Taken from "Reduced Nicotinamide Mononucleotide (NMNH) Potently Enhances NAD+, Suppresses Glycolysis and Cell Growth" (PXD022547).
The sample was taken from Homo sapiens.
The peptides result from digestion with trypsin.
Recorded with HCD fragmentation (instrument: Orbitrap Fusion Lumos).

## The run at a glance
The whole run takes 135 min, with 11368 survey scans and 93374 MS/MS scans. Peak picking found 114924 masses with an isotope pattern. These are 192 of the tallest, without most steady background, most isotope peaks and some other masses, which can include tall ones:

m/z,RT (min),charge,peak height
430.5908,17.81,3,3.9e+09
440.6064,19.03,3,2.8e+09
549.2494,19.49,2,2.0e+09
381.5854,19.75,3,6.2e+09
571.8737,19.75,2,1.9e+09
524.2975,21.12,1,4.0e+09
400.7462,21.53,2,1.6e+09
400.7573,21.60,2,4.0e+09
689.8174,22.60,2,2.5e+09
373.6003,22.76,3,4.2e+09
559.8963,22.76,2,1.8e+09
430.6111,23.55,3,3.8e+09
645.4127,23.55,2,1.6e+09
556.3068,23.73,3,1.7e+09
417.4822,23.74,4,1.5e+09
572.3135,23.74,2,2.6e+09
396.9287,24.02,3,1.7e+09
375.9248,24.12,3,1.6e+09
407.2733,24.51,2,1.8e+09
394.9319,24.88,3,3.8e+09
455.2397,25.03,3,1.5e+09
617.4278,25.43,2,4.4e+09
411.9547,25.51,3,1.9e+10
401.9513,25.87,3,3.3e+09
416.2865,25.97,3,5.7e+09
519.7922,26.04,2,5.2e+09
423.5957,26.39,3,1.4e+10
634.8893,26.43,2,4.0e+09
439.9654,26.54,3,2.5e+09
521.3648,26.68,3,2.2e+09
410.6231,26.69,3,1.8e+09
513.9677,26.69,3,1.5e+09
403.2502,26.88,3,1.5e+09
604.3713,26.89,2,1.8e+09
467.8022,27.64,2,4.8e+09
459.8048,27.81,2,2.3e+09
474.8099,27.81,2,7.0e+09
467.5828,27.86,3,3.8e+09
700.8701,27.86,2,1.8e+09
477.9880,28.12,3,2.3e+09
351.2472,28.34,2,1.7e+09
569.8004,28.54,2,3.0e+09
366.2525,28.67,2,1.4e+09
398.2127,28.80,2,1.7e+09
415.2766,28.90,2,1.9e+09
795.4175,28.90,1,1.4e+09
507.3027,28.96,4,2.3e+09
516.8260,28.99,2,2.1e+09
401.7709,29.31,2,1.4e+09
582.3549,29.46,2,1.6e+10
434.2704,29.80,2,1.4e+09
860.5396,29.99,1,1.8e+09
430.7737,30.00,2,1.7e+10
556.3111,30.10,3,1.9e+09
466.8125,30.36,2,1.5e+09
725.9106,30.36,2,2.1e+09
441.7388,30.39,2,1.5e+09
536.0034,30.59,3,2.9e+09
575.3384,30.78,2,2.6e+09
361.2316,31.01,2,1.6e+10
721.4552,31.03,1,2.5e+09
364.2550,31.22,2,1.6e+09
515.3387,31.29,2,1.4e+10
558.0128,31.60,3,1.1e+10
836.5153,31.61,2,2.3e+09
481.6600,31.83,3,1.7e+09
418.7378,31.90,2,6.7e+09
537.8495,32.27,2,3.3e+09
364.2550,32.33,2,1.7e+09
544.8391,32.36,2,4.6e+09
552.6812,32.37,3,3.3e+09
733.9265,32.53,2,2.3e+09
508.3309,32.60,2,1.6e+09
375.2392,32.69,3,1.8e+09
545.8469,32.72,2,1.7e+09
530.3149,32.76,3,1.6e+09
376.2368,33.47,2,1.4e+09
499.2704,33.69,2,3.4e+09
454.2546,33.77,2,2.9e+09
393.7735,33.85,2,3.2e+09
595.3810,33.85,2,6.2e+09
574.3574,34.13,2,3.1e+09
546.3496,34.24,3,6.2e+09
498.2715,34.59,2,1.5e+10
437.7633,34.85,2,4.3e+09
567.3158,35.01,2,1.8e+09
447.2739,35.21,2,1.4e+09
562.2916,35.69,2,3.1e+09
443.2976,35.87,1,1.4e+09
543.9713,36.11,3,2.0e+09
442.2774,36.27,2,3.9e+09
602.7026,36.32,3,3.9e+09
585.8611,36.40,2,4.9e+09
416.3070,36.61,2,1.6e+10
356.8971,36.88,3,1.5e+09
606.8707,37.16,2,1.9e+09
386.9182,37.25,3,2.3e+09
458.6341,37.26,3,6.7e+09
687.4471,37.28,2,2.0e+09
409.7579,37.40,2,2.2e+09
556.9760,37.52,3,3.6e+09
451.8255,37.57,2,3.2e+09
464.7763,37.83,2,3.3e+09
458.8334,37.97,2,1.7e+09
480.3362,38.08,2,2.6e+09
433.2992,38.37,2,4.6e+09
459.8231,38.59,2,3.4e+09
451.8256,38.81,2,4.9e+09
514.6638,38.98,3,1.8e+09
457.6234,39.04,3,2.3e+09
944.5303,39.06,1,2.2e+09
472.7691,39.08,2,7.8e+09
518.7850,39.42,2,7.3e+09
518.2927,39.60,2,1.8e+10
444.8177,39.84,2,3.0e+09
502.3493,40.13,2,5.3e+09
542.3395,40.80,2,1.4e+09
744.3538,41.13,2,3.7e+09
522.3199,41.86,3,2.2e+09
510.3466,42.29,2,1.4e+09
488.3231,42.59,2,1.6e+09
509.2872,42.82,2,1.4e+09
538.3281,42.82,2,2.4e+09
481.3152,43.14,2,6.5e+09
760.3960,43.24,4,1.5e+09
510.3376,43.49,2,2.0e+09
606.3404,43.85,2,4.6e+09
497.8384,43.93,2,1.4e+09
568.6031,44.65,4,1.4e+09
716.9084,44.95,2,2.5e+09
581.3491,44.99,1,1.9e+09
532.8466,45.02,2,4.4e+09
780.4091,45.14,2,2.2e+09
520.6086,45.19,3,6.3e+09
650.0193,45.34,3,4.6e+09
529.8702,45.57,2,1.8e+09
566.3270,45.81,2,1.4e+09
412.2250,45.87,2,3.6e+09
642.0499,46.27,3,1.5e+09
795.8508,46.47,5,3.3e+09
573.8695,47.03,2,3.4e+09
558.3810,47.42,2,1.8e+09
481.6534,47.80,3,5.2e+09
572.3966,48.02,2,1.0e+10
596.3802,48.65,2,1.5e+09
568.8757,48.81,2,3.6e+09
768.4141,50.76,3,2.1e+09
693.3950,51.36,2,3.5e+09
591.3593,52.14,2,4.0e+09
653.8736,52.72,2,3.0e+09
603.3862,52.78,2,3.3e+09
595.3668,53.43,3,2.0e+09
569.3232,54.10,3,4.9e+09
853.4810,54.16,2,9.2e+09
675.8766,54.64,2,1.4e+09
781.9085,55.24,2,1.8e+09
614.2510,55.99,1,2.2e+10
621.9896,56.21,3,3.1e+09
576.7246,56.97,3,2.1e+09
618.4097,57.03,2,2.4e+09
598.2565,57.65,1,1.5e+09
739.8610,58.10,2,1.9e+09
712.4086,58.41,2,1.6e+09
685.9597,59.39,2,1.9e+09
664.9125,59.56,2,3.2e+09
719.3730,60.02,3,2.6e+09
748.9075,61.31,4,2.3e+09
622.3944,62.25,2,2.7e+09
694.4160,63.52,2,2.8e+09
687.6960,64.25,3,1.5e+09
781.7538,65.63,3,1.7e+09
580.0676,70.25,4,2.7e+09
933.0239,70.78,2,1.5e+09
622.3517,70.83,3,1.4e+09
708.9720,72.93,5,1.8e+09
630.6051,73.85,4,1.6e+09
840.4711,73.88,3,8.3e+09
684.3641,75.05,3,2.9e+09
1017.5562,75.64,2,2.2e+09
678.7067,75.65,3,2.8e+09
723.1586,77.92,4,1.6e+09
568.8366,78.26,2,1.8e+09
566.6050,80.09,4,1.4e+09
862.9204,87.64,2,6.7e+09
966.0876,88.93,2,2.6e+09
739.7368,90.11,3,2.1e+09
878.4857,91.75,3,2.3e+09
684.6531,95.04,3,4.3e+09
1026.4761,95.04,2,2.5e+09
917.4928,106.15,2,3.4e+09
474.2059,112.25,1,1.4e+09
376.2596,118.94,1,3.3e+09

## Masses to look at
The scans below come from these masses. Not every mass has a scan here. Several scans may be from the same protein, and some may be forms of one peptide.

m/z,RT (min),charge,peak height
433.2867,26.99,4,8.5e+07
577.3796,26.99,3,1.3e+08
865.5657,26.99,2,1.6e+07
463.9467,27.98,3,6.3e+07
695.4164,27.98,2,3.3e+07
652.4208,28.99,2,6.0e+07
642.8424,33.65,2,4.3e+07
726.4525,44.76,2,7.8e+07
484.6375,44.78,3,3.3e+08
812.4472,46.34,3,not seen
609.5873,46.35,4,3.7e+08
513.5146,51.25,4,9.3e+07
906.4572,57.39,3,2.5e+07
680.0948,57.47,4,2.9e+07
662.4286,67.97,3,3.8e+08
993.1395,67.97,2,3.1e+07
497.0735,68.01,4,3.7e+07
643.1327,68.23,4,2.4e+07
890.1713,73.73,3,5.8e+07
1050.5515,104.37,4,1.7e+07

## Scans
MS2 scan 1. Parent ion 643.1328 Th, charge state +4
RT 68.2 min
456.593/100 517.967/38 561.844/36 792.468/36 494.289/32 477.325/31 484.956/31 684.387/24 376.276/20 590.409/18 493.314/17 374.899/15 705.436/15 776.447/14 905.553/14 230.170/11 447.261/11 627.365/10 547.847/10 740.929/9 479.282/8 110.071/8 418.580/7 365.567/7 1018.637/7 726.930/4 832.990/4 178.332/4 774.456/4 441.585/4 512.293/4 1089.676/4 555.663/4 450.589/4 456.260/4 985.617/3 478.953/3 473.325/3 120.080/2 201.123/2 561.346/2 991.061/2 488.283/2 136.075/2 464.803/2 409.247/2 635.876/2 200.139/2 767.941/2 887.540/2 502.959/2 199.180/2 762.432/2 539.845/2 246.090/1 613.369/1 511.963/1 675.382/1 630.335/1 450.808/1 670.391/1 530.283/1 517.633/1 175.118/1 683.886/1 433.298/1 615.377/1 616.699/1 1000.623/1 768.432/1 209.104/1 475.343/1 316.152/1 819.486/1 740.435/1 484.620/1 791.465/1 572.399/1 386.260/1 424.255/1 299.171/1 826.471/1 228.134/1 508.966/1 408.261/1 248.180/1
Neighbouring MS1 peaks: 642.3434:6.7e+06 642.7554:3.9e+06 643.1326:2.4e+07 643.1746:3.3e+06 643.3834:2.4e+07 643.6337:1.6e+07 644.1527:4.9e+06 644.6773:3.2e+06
Peak annotations:
376.28	y1
477.33	y2
590.41	y3
705.44	y4
792.47	y5
905.55	y6
1018.64	y7
1089.68	y8
408.26	b4^2+
464.80	b5^2+
985.62	b6
493.31	b6^2+
561.84	b7^2+
374.90	b7^3+
627.37	b8^2+
418.58	b8^3+
684.39	b9^2+
456.59	b9^3+
740.93	b10^2+
494.29	b10^3+
776.45	b11^2+
517.97	b11^3+
832.99	b12^2+
555.66	b12^3+
572.40	y3-H2O
774.46	y5-H2O
887.54	y6-H2O
1000.62	y7-H2O
675.38	b9-H2O^2+
767.94	b11-NH3^2+
200.14	int(NI-CO)
201.12	int(LS)
228.13	int(NI)
246.09	int(MN)
299.17	int(NIA)
316.15	int(LSD)
110.07	imm. H
230.17	intact tag
Sequences that fit:
1) (+229.16)-K(+229.16)NGGLGHMNIALLSDLTK(+229.16) 99%

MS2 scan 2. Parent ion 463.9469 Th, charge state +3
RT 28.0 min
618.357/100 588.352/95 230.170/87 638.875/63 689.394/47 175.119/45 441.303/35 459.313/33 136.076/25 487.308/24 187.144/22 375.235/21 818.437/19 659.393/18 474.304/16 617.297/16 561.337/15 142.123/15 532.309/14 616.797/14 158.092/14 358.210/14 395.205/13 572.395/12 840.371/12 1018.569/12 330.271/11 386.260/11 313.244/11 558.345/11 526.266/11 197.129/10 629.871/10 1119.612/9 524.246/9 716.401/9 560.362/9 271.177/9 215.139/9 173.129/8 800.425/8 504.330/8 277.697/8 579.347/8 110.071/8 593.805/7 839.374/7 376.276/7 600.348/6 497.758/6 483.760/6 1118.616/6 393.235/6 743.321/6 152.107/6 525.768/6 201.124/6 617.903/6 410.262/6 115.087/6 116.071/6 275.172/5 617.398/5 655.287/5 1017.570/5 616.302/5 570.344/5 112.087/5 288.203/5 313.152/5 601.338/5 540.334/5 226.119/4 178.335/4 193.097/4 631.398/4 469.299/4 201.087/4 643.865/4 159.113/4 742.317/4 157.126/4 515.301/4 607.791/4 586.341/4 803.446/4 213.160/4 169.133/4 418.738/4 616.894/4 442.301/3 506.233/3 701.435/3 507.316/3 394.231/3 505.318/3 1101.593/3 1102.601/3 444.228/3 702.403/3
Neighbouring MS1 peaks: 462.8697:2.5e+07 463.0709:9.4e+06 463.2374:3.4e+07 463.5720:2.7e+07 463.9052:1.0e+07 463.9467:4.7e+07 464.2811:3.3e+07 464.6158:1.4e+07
Peak annotations:
175.12	y1
288.20	y2
375.24	y3
474.30	y4
561.34	y5
618.36	y6
689.39	y7
818.44	y8
588.35	y9^2+
638.88	y10^2+
215.14	b2
572.40	b3
701.44	b4
158.09	y1-NH3
271.18	y2-NH3
358.21	y3-NH3
600.35	y6-H2O
800.43	y8-H2O
579.35	y9-H2O^2+
629.87	y10-H2O^2+
197.13	b2-H2O
277.70	b3-H2O^2+
187.14	a2
173.13	int(SL-CO)
201.09	int(EA)
201.12	int(SL)
441.30	int(TK(+229.16)-H2O)
459.31	int(TK(+229.16))
469.30	int(K(+229.16)E-H2O)
487.31	int(K(+229.16)E)
540.33	int(K(+229.16)EA-H2O)
558.35	int(K(+229.16)EA)
659.39	int(TK(+229.16)EA)
112.09	imm. R-NH3
230.17	intact tag
Sequences that fit:
1) ITK(+229.16)EAGSVSLR 99%

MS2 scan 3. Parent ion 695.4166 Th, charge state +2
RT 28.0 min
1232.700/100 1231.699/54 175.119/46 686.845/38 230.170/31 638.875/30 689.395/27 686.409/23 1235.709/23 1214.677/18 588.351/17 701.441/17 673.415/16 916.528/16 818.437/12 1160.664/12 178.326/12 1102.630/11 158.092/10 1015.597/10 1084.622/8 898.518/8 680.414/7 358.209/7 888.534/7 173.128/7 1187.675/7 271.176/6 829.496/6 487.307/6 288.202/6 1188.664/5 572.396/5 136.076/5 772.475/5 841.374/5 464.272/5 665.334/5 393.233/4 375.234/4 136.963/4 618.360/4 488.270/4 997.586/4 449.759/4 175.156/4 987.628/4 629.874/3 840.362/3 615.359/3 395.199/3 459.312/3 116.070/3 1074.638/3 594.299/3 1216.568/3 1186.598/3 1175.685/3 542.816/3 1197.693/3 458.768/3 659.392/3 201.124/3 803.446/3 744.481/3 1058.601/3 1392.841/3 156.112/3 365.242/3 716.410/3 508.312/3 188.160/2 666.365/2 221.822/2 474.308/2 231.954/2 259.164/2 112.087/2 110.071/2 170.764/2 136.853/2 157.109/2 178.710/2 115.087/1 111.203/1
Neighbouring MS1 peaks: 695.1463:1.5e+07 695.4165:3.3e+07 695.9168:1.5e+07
Same neutral mass as scan 2, at another charge and at about the same time. Recurring here: scan 2's y2, y3, y4, y6, y7, y8, y9^2+ and y10^2+.
Peak annotations:
175.12	y1
288.20	y2
375.23	y3
474.31	y4
618.36	y6
689.40	y7
818.44	y8
1175.69	y9
588.35	y9^2+
638.88	y10^2+
572.40	b3
701.44	b4
772.48	b5
829.50	b6
916.53	b7
458.77	b7^2+
1015.60	b8
1102.63	b9
157.11	y1-H2O
158.09	y1-NH3
271.18	y2-NH3
358.21	y3-NH3
629.87	y10-H2O^2+
898.52	b7-H2O
449.76	b7-H2O^2+
997.59	b8-H2O
1084.62	b9-H2O
542.82	b9-H2O^2+
1197.69	b10-H2O
744.48	a5
888.53	a7
1074.64	a9
686.41	precursor-H2O^2+
173.13	int(SL-CO)
201.12	int(SL)
459.31	int(TK(+229.16))
487.31	int(K(+229.16)E)
659.39	int(TK(+229.16)EA)
112.09	imm. R-NH3
230.17	intact tag
Sequences that fit:
1) ITK(+229.16)EAGSVSLR 99%

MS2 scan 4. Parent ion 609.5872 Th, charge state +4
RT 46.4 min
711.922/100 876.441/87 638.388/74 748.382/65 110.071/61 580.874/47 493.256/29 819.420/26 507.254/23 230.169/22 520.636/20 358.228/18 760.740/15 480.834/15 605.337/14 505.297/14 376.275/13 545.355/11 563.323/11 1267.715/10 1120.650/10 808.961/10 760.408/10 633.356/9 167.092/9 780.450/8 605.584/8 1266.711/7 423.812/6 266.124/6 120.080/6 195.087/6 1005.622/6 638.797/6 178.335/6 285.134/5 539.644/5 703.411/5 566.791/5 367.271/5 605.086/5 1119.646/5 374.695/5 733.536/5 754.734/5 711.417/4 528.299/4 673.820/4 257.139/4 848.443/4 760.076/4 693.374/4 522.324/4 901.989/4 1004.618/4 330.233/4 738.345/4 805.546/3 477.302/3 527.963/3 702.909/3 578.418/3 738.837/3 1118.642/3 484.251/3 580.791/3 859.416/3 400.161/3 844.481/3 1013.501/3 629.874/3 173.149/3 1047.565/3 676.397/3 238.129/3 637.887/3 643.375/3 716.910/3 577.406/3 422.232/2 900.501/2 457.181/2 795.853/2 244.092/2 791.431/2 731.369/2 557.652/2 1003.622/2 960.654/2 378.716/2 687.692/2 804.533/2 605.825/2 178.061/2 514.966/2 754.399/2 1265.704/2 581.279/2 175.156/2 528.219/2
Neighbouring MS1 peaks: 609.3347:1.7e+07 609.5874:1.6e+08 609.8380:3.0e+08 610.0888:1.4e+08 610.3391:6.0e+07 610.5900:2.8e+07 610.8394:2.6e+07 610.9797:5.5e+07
Peak annotations:
376.28	y1
733.54	y2
367.27	y2^2+
423.81	y3^2+
960.65	y4
480.83	y4^2+
545.36	y5^2+
580.87	y6^2+
638.39	y7^2+
711.92	y8^2+
780.45	y9^2+
520.64	y9^3+
808.96	y10^2+
539.64	y10^3+
844.48	y11^2+
563.32	y11^3+
901.99	y12^2+
693.37	y14^3+
358.23	b1
505.30	b2
633.36	b3
748.38	b4
819.42	b5
876.44	b6
1013.50	b7
507.25	b7^2+
580.79	b8^2+
673.82	b10^2+
738.35	b11^2+
629.87	y7-NH3^2+
703.41	y8-NH3^2+
859.42	b6-NH3
330.23	a1
477.30	a2
848.44	a6
605.09	precursor-H2O^4+
605.34	precursor-NH3^4+
167.09	int(GH-CO)
195.09	int(GH)
244.09	int(QD)
257.14	int(HF-CO)
266.12	int(AGH)
285.13	int(HF)
400.16	int(HFD)
457.18	int(GHFD)
110.07	imm. H
120.08	imm. F
230.17	intact tag
605.58	precursor-NH3^4+ iso1
Sequences that fit:
1) (+229.16)-QFQDAGHFDAENIK(+229.16)K(+229.16) 99%

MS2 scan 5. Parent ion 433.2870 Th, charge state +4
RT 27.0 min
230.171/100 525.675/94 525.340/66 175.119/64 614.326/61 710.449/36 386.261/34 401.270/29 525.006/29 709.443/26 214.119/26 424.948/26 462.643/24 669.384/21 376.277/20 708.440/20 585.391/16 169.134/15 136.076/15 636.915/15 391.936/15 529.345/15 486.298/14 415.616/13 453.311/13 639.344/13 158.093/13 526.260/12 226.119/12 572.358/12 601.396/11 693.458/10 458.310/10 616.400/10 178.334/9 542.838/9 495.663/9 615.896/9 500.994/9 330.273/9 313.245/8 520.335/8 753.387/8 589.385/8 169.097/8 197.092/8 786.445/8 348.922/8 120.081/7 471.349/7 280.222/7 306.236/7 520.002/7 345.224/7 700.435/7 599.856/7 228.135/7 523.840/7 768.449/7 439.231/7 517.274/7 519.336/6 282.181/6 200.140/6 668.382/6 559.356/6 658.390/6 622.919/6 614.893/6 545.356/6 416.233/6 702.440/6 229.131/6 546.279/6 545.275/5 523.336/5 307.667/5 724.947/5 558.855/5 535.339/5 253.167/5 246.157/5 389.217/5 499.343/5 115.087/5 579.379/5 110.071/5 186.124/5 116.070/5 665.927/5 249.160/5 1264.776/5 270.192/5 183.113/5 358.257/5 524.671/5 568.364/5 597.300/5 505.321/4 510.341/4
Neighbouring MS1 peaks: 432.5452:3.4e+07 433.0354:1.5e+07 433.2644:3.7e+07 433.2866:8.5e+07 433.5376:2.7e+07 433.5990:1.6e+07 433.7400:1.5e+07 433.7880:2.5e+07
Peak annotations:
175.12	y1
246.16	y2
345.22	y3
458.31	y4
529.35	y5
658.39	y6
786.45	y7
572.36	y8^2+
358.26	b3^3+
601.40	b4^2+
401.27	b4^3+
636.92	b5^2+
424.95	b5^3+
693.46	b6^2+
462.64	b6^3+
495.66	b7^3+
519.34	b8^3+
158.09	y1-NH3
229.13	y2-NH3
230.17	intact tag
Sequences that fit:
1) (+229.16)-K(+229.16)K(+229.16)QEALVAR 99%

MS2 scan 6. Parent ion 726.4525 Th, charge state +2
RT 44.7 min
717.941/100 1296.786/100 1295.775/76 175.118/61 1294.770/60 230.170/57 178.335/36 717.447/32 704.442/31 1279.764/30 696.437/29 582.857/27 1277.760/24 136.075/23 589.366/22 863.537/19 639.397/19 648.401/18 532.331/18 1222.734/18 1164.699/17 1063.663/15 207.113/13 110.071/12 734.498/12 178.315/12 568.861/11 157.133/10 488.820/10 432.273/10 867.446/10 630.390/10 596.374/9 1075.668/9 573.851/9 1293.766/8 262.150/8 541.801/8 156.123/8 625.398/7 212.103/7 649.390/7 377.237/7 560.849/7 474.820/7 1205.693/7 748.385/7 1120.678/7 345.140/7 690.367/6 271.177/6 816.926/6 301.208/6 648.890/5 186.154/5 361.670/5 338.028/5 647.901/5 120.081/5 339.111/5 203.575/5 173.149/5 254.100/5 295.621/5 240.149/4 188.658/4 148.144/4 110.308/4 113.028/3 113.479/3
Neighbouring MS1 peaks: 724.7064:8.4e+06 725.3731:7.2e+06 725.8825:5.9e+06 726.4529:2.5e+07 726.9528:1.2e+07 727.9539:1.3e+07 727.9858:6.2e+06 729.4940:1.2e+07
Peak annotations:
175.12	y1
589.37	y5
1075.67	y7
377.24	b1
734.50	b2
863.54	b3
488.82	b4^2+
1063.66	b5
532.33	b5^2+
1164.70	b6
582.86	b6^2+
639.40	b7^2+
271.18	y2-NH3
573.85	b6-H2O^2+
630.39	b7-H2O^2+
717.45	precursor-H2O^2+
717.94	precursor-NH3^2+
120.08	imm. F
230.17	intact tag
Sequences that fit:
1) (+229.16)-FK(+229.16)ELSTLR 99%

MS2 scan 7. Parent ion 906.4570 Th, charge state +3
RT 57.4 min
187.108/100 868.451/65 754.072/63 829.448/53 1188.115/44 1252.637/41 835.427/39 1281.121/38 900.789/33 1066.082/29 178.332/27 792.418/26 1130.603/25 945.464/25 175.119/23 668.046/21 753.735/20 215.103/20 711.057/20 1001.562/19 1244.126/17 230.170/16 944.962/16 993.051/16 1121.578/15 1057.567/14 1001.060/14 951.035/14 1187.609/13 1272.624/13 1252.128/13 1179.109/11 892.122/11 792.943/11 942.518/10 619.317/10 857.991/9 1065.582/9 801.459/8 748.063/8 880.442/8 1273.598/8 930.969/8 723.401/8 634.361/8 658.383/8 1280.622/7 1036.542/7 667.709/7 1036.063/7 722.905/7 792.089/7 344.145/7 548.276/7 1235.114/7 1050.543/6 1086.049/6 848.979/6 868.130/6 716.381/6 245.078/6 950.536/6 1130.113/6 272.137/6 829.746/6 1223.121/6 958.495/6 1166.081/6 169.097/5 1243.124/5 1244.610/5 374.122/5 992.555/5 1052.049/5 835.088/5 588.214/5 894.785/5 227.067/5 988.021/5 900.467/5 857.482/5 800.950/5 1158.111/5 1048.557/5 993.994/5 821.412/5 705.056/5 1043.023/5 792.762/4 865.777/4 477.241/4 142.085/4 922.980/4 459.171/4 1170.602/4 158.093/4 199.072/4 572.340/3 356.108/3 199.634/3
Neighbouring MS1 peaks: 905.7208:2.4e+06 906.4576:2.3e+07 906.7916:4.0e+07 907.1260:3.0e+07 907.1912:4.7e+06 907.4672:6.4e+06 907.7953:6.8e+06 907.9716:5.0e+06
Peak annotations:
175.12	y1
477.24	y4
548.28	y5
619.32	y6
829.45	y8
958.50	y9
658.38	y10^2+
722.91	y11^2+
800.95	y12^2+
857.48	y13^2+
950.54	y14^2+
1001.06	y15^2+
1065.58	y16^2+
1130.11	y17^2+
1187.61	y18^2+
1252.13	y19^2+
835.09	y19^3+
215.10	b2
344.15	b3
459.17	b4
588.21	b5
880.44	b12^2+
944.96	b13^2+
158.09	y1-NH3
272.14	y2-NH3
848.98	y13-NH3^2+
992.56	y15-NH3^2+
1121.58	y17-NH3^2+
1179.11	y18-NH3^2+
1243.12	y19-H2O^2+
187.11	a2
900.47	precursor-H2O^3+
900.79	precursor-NH3^3+
356.11	int(EDE-H2O)
374.12	int(EDE)
230.17	intact tag
723.40	y11^2+ iso1
857.99	y13^2+ iso1
945.46	b13^2+ iso1
1001.56	y15^2+ iso1
Sequences that fit:
1) DVEDEETWIREK(+229.16)EPIAASTNR 99%

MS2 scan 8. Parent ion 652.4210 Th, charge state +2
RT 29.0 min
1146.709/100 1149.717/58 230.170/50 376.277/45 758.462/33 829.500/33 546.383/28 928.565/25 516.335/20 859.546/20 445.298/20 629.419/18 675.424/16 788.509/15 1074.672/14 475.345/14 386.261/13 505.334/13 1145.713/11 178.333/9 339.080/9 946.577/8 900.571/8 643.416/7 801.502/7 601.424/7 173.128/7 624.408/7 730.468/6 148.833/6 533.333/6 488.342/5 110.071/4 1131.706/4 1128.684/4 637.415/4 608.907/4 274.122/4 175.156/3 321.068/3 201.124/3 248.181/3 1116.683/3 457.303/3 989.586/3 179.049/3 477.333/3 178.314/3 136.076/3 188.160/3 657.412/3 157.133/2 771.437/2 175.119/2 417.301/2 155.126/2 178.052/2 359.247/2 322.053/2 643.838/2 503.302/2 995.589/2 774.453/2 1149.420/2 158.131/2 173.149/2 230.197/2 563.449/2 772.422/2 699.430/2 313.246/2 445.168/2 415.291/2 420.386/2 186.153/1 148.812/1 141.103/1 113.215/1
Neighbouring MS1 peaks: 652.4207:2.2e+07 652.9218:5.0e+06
Peak annotations:
376.28	y1
475.35	y2
546.38	y3
457.30	b2
657.41	b4
758.46	b5
829.50	b6
928.57	b7
359.25	y1-NH3
629.42	y4-H2O
516.34	a3
730.47	a5
801.50	a6
900.57	a7
643.42	precursor-H2O^2+
230.17	intact tag
Sequences that fit:
1) (+229.16)-QVSLTAVK(+229.16) 90%

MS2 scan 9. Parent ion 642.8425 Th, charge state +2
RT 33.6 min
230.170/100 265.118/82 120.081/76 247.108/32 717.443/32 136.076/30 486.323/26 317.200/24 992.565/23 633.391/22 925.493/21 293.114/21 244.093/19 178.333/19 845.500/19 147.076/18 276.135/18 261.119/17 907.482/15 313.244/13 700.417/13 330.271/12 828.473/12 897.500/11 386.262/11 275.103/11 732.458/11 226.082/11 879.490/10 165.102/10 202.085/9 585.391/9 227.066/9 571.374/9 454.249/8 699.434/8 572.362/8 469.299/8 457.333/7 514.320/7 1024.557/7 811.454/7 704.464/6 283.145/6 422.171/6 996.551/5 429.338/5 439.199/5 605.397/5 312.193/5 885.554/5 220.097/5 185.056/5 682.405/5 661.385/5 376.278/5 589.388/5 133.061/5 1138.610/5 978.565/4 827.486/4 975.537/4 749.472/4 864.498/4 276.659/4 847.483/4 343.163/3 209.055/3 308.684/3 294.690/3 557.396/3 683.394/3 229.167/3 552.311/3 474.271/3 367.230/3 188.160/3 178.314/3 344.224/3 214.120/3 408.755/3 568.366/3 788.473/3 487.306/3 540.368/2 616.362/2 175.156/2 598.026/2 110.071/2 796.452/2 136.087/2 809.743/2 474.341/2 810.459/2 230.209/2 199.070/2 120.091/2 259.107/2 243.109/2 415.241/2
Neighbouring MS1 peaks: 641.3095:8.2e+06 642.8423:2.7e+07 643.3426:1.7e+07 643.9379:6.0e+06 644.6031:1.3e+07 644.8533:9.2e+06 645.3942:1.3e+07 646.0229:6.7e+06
Peak annotations:
147.08	y1
261.12	y2
717.44	y4
845.50	y5
992.57	y6
293.11	b2
925.49	b5
1024.56	b6
1138.61	b7
243.11	y2-H2O
244.09	y2-NH3
343.16	y3-NH3
699.43	y4-H2O
700.42	y4-NH3
828.47	y5-NH3
975.54	y6-NH3
275.10	b2-H2O
422.17	b3-H2O
907.48	b5-H2O
454.25	b5-H2O^2+
265.12	a2
897.50	a5
276.14	int(FQ)
429.34	int(K(+229.16)V-CO)
439.20	int(YFQ)
457.33	int(K(+229.16)V)
486.32	int(QK(+229.16))
571.37	int(K(+229.16)VN)
585.39	int(QK(+229.16)V)
633.39	int(FQK(+229.16))
732.46	int(FQK(+229.16)V)
796.45	int(YFQK(+229.16))
120.08	imm. F
136.08	imm. Y
230.17	intact tag
Sequences that fit:
1) EYFQK(+229.16)VNQ 99%

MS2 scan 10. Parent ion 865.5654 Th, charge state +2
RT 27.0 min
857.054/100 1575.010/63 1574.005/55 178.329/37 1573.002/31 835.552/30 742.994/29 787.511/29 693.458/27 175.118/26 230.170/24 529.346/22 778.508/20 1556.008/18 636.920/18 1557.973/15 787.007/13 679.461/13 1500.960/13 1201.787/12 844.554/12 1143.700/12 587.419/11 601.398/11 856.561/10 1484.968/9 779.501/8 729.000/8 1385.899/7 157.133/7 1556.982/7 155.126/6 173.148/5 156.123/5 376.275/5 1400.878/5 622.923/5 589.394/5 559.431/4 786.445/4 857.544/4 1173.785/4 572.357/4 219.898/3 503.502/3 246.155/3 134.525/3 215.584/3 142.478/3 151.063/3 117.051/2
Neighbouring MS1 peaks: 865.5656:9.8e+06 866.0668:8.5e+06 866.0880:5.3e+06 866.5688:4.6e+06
Same neutral mass as scan 5, in a different charge state and at about the same time. Recurring here: scan 5's b4^2+, b5^2+, b6^2+, y1, y2, y5, y7 and y8^2+.
Peak annotations:
175.12	y1
246.16	y2
529.35	y5
786.45	y7
1143.70	y8
572.36	y8^2+
587.42	b1
1201.79	b4
601.40	b4^2+
636.92	b5^2+
1385.90	b6
693.46	b6^2+
1484.97	b7
742.99	b7^2+
1556.01	b8
778.51	b8^2+
559.43	a1
1173.79	a4
856.56	precursor-H2O^2+
857.05	precursor-NH3^2+
230.17	intact tag
Sequences that fit:
1) (+229.16)-K(+229.16)K(+229.16)QEALVAR 99%

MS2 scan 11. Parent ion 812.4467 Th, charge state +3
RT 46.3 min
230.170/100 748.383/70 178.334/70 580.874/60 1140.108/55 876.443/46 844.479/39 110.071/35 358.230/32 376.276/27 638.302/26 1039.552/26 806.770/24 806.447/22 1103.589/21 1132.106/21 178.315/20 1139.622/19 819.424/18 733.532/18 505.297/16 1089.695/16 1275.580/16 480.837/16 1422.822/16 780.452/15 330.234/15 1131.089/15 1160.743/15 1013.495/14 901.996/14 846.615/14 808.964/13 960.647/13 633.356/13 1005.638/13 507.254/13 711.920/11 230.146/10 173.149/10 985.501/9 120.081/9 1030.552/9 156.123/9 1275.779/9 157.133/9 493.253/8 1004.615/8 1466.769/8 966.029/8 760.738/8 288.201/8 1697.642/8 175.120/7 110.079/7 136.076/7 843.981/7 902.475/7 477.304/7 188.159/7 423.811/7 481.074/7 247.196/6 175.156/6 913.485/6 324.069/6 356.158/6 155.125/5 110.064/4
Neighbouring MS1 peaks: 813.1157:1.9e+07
The same neutral mass as scan 4, in a different charge state and at about the same time. Recurring here: that scan's y4, y4^2+, y6^2+, y8^2+, y9^2+, y10^2+, y11^2+ and y12^2+.
Peak annotations:
376.28	y1
733.53	y2
846.62	y3
423.81	y3^2+
960.65	y4
480.84	y4^2+
1089.70	y5
1160.74	y6
580.87	y6^2+
1275.78	y7
1422.82	y8
711.92	y8^2+
780.45	y9^2+
808.96	y10^2+
844.48	y11^2+
902.00	y12^2+
966.03	y13^2+
1039.55	y14^2+
358.23	b1
505.30	b2
633.36	b3
748.38	b4
819.42	b5
876.44	b6
1013.50	b7
507.25	b7^2+
1275.58	b9
638.30	b9^2+
1030.55	b14^2+
330.23	a1
477.30	a2
985.50	a7
806.45	precursor-H2O^3+
806.77	precursor-NH3^3+
110.07	imm. H
120.08	imm. F
230.17	intact tag
Sequences that fit:
1) (+229.16)-QFQDAGHFDAENIK(+229.16)K(+229.16) 99%

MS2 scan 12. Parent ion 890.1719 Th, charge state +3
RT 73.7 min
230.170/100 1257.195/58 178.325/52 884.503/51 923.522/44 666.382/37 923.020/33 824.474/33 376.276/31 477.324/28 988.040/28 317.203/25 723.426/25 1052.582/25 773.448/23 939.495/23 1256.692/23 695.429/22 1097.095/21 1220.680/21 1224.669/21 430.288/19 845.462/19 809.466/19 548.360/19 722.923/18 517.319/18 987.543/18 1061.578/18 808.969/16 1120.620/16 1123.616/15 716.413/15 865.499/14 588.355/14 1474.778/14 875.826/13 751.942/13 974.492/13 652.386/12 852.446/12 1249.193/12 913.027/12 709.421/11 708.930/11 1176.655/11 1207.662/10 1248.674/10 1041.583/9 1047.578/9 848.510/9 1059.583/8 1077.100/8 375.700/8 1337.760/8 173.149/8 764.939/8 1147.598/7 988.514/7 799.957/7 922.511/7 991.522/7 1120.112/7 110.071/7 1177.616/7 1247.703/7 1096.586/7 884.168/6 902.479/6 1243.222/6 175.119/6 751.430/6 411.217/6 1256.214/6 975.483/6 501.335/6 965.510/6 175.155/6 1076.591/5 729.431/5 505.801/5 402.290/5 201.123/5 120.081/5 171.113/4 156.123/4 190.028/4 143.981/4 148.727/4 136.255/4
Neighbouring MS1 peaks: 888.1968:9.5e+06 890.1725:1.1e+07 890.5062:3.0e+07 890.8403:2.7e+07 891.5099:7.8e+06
Peak annotations:
376.28	y1
477.32	y2
548.36	y3
695.43	y4
824.47	y5
939.50	y6
1052.58	y7
1123.62	y8
1224.67	y9
1337.76	y10
1076.59	y15^2+
1120.11	y16^2+
1176.66	y17^2+
317.20	b1
430.29	b2
517.32	b3
588.36	b4
716.41	b5
845.46	b6
974.49	b7
666.38	b8^2+
722.92	b9^2+
773.45	b10^2+
808.97	b11^2+
865.50	b12^2+
923.02	b13^2+
987.54	b14^2+
1096.59	b16^2+
764.94	b10-NH3^2+
799.96	b11-H2O^2+
402.29	a2
884.17	precursor-H2O^3+
884.50	precursor-NH3^3+
201.12	int(LS)
729.43	int(EEK(+229.16)I)
120.08	imm. F
230.17	intact tag
723.43	b9^2+ iso1
809.47	b11^2+ iso1
923.52	b13^2+ iso1
988.04	b14^2+ iso1
1077.10	y15^2+ iso1
1120.62	y16^2+ iso1
Sequences that fit:
1) (+229.16)-SLSAQEEK(+229.16)ITALDEFATK(+229.16) 99%

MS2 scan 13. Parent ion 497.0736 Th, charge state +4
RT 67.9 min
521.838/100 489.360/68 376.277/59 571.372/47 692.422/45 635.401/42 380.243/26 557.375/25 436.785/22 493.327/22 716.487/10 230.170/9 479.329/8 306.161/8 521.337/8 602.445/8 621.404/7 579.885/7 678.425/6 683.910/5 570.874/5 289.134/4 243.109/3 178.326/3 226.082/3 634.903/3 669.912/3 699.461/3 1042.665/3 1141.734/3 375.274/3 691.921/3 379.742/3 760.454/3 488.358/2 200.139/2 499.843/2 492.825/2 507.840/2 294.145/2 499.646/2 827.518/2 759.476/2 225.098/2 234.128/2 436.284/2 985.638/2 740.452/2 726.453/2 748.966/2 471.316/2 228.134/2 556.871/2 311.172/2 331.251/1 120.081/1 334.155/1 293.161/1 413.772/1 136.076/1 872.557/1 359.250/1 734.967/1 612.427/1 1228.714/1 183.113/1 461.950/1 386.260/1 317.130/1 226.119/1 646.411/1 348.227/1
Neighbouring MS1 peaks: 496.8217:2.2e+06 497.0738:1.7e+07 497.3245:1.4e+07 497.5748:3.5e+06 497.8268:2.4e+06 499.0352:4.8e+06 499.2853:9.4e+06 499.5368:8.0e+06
Peak annotations:
376.28	y1
489.36	y2
602.45	y3
716.49	y4
759.48	b3
380.24	b3^2+
872.56	b4
436.79	b4^2+
985.64	b5
493.33	b5^2+
1042.67	b6
521.84	b6^2+
1141.73	b7
571.37	b7^2+
635.40	b8^2+
692.42	b9^2+
748.97	b10^2+
359.25	y1-NH3
699.46	y4-NH3
827.52	y5-NH3
683.91	b9-NH3^2+
740.45	b10-NH3^2+
200.14	int(VQ-CO)
228.13	int(VQ)
243.11	int(QN)
230.17	intact tag
Sequences that fit:
1) (+229.16)-GK(+229.16)DLIGVQNLLK(+229.16) 99%

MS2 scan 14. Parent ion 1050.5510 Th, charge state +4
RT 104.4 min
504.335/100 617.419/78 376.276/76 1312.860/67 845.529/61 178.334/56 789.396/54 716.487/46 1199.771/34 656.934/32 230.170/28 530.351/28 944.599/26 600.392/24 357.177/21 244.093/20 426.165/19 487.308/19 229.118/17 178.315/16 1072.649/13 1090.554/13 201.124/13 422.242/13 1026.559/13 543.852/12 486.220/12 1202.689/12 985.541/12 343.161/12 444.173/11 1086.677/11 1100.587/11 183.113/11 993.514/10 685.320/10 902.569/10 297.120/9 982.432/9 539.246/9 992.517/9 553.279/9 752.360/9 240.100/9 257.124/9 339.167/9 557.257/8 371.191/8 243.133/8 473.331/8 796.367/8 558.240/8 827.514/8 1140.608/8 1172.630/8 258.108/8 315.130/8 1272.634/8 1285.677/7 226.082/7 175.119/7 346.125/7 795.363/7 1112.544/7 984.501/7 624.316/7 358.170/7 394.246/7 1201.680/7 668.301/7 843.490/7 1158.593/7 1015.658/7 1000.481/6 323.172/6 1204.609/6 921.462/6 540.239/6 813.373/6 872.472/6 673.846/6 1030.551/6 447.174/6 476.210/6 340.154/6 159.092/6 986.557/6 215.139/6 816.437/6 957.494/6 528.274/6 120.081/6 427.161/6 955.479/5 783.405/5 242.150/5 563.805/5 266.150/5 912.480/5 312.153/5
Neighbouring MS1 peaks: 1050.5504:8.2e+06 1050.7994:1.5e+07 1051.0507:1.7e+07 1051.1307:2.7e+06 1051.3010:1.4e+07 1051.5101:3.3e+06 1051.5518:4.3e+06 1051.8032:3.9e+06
Peak annotations:
376.28	y1
504.34	y2
617.42	y3
716.49	y4
845.53	y5
944.60	y6
1072.65	y7
315.13	b3
444.17	b4
557.26	b5
685.32	b6
813.37	b7
1112.54	b9
921.46	b13^2+
487.31	y2-NH3
600.39	y3-NH3
827.51	y5-H2O
297.12	b3-H2O
426.17	b4-H2O
539.25	b5-H2O
795.36	b7-H2O
982.43	b8-NH3
1090.55	b17-H2O^2+
201.12	int(EV-CO)
215.14	int(LT)
226.08	int(NE-H2O)
229.12	int(EV)
240.10	int(EQ-H2O)
242.15	int(LQ)
243.13	int(EL)
244.09	int(NE)
257.12	int(QQ)
258.11	int(EQ)
339.17	int(NEL-H2O)
343.16	int(VGAD)
346.13	int(SEE)
357.18	int(NEL)
371.19	int(ELQ)
447.17	int(TSEE)
486.22	int(DLEQ)
159.09	imm. W
230.17	intact tag
Sequences that fit:
1) EANELQQWINEK(+229.16)EAALTSEEVGADLEQVEVLQK(+229.16) 95%

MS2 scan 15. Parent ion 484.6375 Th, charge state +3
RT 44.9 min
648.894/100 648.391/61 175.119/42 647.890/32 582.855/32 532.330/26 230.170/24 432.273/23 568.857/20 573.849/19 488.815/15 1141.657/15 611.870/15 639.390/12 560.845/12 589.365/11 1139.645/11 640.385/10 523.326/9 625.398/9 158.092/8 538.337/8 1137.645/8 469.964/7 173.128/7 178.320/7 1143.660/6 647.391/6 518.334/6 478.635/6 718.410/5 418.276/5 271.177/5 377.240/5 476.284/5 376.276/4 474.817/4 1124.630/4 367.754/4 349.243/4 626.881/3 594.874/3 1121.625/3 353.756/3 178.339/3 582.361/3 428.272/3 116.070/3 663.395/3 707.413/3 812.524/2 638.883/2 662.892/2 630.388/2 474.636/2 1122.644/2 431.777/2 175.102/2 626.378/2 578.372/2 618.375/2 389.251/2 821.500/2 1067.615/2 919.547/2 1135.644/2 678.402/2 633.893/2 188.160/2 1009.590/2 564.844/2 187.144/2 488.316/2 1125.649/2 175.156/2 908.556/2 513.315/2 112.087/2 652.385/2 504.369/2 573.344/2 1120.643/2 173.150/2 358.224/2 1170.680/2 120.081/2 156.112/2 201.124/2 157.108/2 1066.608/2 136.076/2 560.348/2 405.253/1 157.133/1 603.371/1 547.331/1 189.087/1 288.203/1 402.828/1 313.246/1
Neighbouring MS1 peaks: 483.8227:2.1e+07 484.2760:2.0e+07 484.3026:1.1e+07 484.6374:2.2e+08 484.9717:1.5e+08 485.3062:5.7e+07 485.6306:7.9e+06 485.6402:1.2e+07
Same neutral mass as scan 6, in a different charge state and at about the same time. Shared peaks include that scan's b1, b4^2+, b5^2+, b6^2+, y1 and y5.
Peak annotations:
175.12	y1
288.20	y2
389.25	y3
476.28	y4
589.37	y5
718.41	y6
538.34	y7^2+
377.24	b1
367.75	b2^2+
432.27	b3^2+
488.82	b4^2+
532.33	b5^2+
582.86	b6^2+
157.11	y1-H2O
158.09	y1-NH3
271.18	y2-NH3
523.33	b5-H2O^2+
573.85	b6-H2O^2+
630.39	b7-H2O^2+
349.24	a1
478.64	precursor-H2O^3+
112.09	imm. R-NH3
120.08	imm. F
230.17	intact tag
Sequences that fit:
1) (+229.16)-FK(+229.16)ELSTLR 99%

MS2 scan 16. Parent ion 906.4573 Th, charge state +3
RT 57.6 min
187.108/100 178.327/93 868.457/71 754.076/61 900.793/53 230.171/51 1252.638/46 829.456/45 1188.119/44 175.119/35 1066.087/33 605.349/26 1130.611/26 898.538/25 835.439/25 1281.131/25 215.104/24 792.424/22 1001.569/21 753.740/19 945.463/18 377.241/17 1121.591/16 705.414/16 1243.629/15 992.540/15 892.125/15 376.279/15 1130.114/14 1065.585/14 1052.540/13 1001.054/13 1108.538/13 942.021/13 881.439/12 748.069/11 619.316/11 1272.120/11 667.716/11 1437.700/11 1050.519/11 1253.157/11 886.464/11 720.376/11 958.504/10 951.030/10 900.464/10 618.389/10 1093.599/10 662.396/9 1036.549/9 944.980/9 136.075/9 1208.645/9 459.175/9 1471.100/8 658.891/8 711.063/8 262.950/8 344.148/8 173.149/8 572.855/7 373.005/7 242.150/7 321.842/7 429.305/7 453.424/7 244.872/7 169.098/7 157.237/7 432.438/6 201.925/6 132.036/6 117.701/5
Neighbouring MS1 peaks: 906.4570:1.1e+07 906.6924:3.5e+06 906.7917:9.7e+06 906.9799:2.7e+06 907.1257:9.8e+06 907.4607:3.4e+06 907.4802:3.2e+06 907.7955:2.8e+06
Same precursor as scan 7 and at about the same time. The peaks in common include scan 7's b4, y1, y6, y8, y9, y15^2+, y16^2+ and y17^2+.
Peak annotations:
175.12	y1
619.32	y6
829.46	y8
958.50	y9
1001.05	y15^2+
1065.59	y16^2+
1130.11	y17^2+
215.10	b2
344.15	b3
459.18	b4
1272.12	b20^2+
792.42	y12-NH3^2+
942.02	y14-NH3^2+
992.54	y15-NH3^2+
1121.59	y17-NH3^2+
1243.63	y19-NH3^2+
187.11	a2
900.46	precursor-H2O^3+
900.79	precursor-NH3^3+
230.17	intact tag
1066.09	y16^2+ iso1
1130.61	y17^2+ iso1
Sequences that fit:
1) DVEDEETWIREK(+229.16)EPIAASTNR 90%

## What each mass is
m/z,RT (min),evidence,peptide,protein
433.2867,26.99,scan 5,(+229.16)-K(+229.16)K(+229.16)QEALVAR,SPTAN1
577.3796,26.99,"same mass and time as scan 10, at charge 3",(+229.16)-K(+229.16)K(+229.16)QEALVAR,SPTAN1
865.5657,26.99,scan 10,(+229.16)-K(+229.16)K(+229.16)QEALVAR,SPTAN1
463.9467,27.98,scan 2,ITK(+229.16)EAGSVSLR,SPTAN1
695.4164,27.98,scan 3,ITK(+229.16)EAGSVSLR,SPTAN1
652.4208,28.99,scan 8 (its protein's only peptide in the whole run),(+229.16)-QVSLTAVK(+229.16),CCNF (rests on one peptide)
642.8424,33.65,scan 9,EYFQK(+229.16)VNQ,PRDX3
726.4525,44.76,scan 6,(+229.16)-FK(+229.16)ELSTLR,SPTAN1
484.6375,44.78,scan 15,(+229.16)-FK(+229.16)ELSTLR,SPTAN1
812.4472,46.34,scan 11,(+229.16)-QFQDAGHFDAENIK(+229.16)K(+229.16),SPTAN1
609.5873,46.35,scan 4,(+229.16)-QFQDAGHFDAENIK(+229.16)K(+229.16),SPTAN1
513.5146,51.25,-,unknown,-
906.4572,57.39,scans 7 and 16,DVEDEETWIREK(+229.16)EPIAASTNR,SPTAN1
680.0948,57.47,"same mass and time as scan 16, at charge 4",DVEDEETWIREK(+229.16)EPIAASTNR,SPTAN1
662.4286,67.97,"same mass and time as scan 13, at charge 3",(+229.16)-GK(+229.16)DLIGVQNLLK(+229.16),SPTAN1
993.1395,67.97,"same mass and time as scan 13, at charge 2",(+229.16)-GK(+229.16)DLIGVQNLLK(+229.16),SPTAN1
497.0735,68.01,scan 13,(+229.16)-GK(+229.16)DLIGVQNLLK(+229.16),SPTAN1
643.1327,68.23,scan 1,(+229.16)-K(+229.16)NGGLGHMNIALLSDLTK(+229.16),PRDX3
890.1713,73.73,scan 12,(+229.16)-SLSAQEEK(+229.16)ITALDEFATK(+229.16),SPTAN1
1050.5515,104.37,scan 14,EANELQQWINEK(+229.16)EAALTSEEVGADLEQVEVLQK(+229.16),SPTAN1

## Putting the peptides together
- Scans 1 and 9: 2 peptides of Thioredoxin-dependent peroxide reductase, mitochondrial (PRDX3, P30048). These scans cover residues 149-166 and 249-256 of its 256 residues.
- Scans 2, 3, 4, 5, 6, 7, 10, 11, 12, 13, 14, 15 and 16: 8 peptides of Spectrin alpha chain, non-erythrocytic 1 (SPTAN1, Q13813). These scans cover residues 29-36, 515-532, 743-765, 792-824, 1055-1065 and 1099-1131 of its 2472 residues.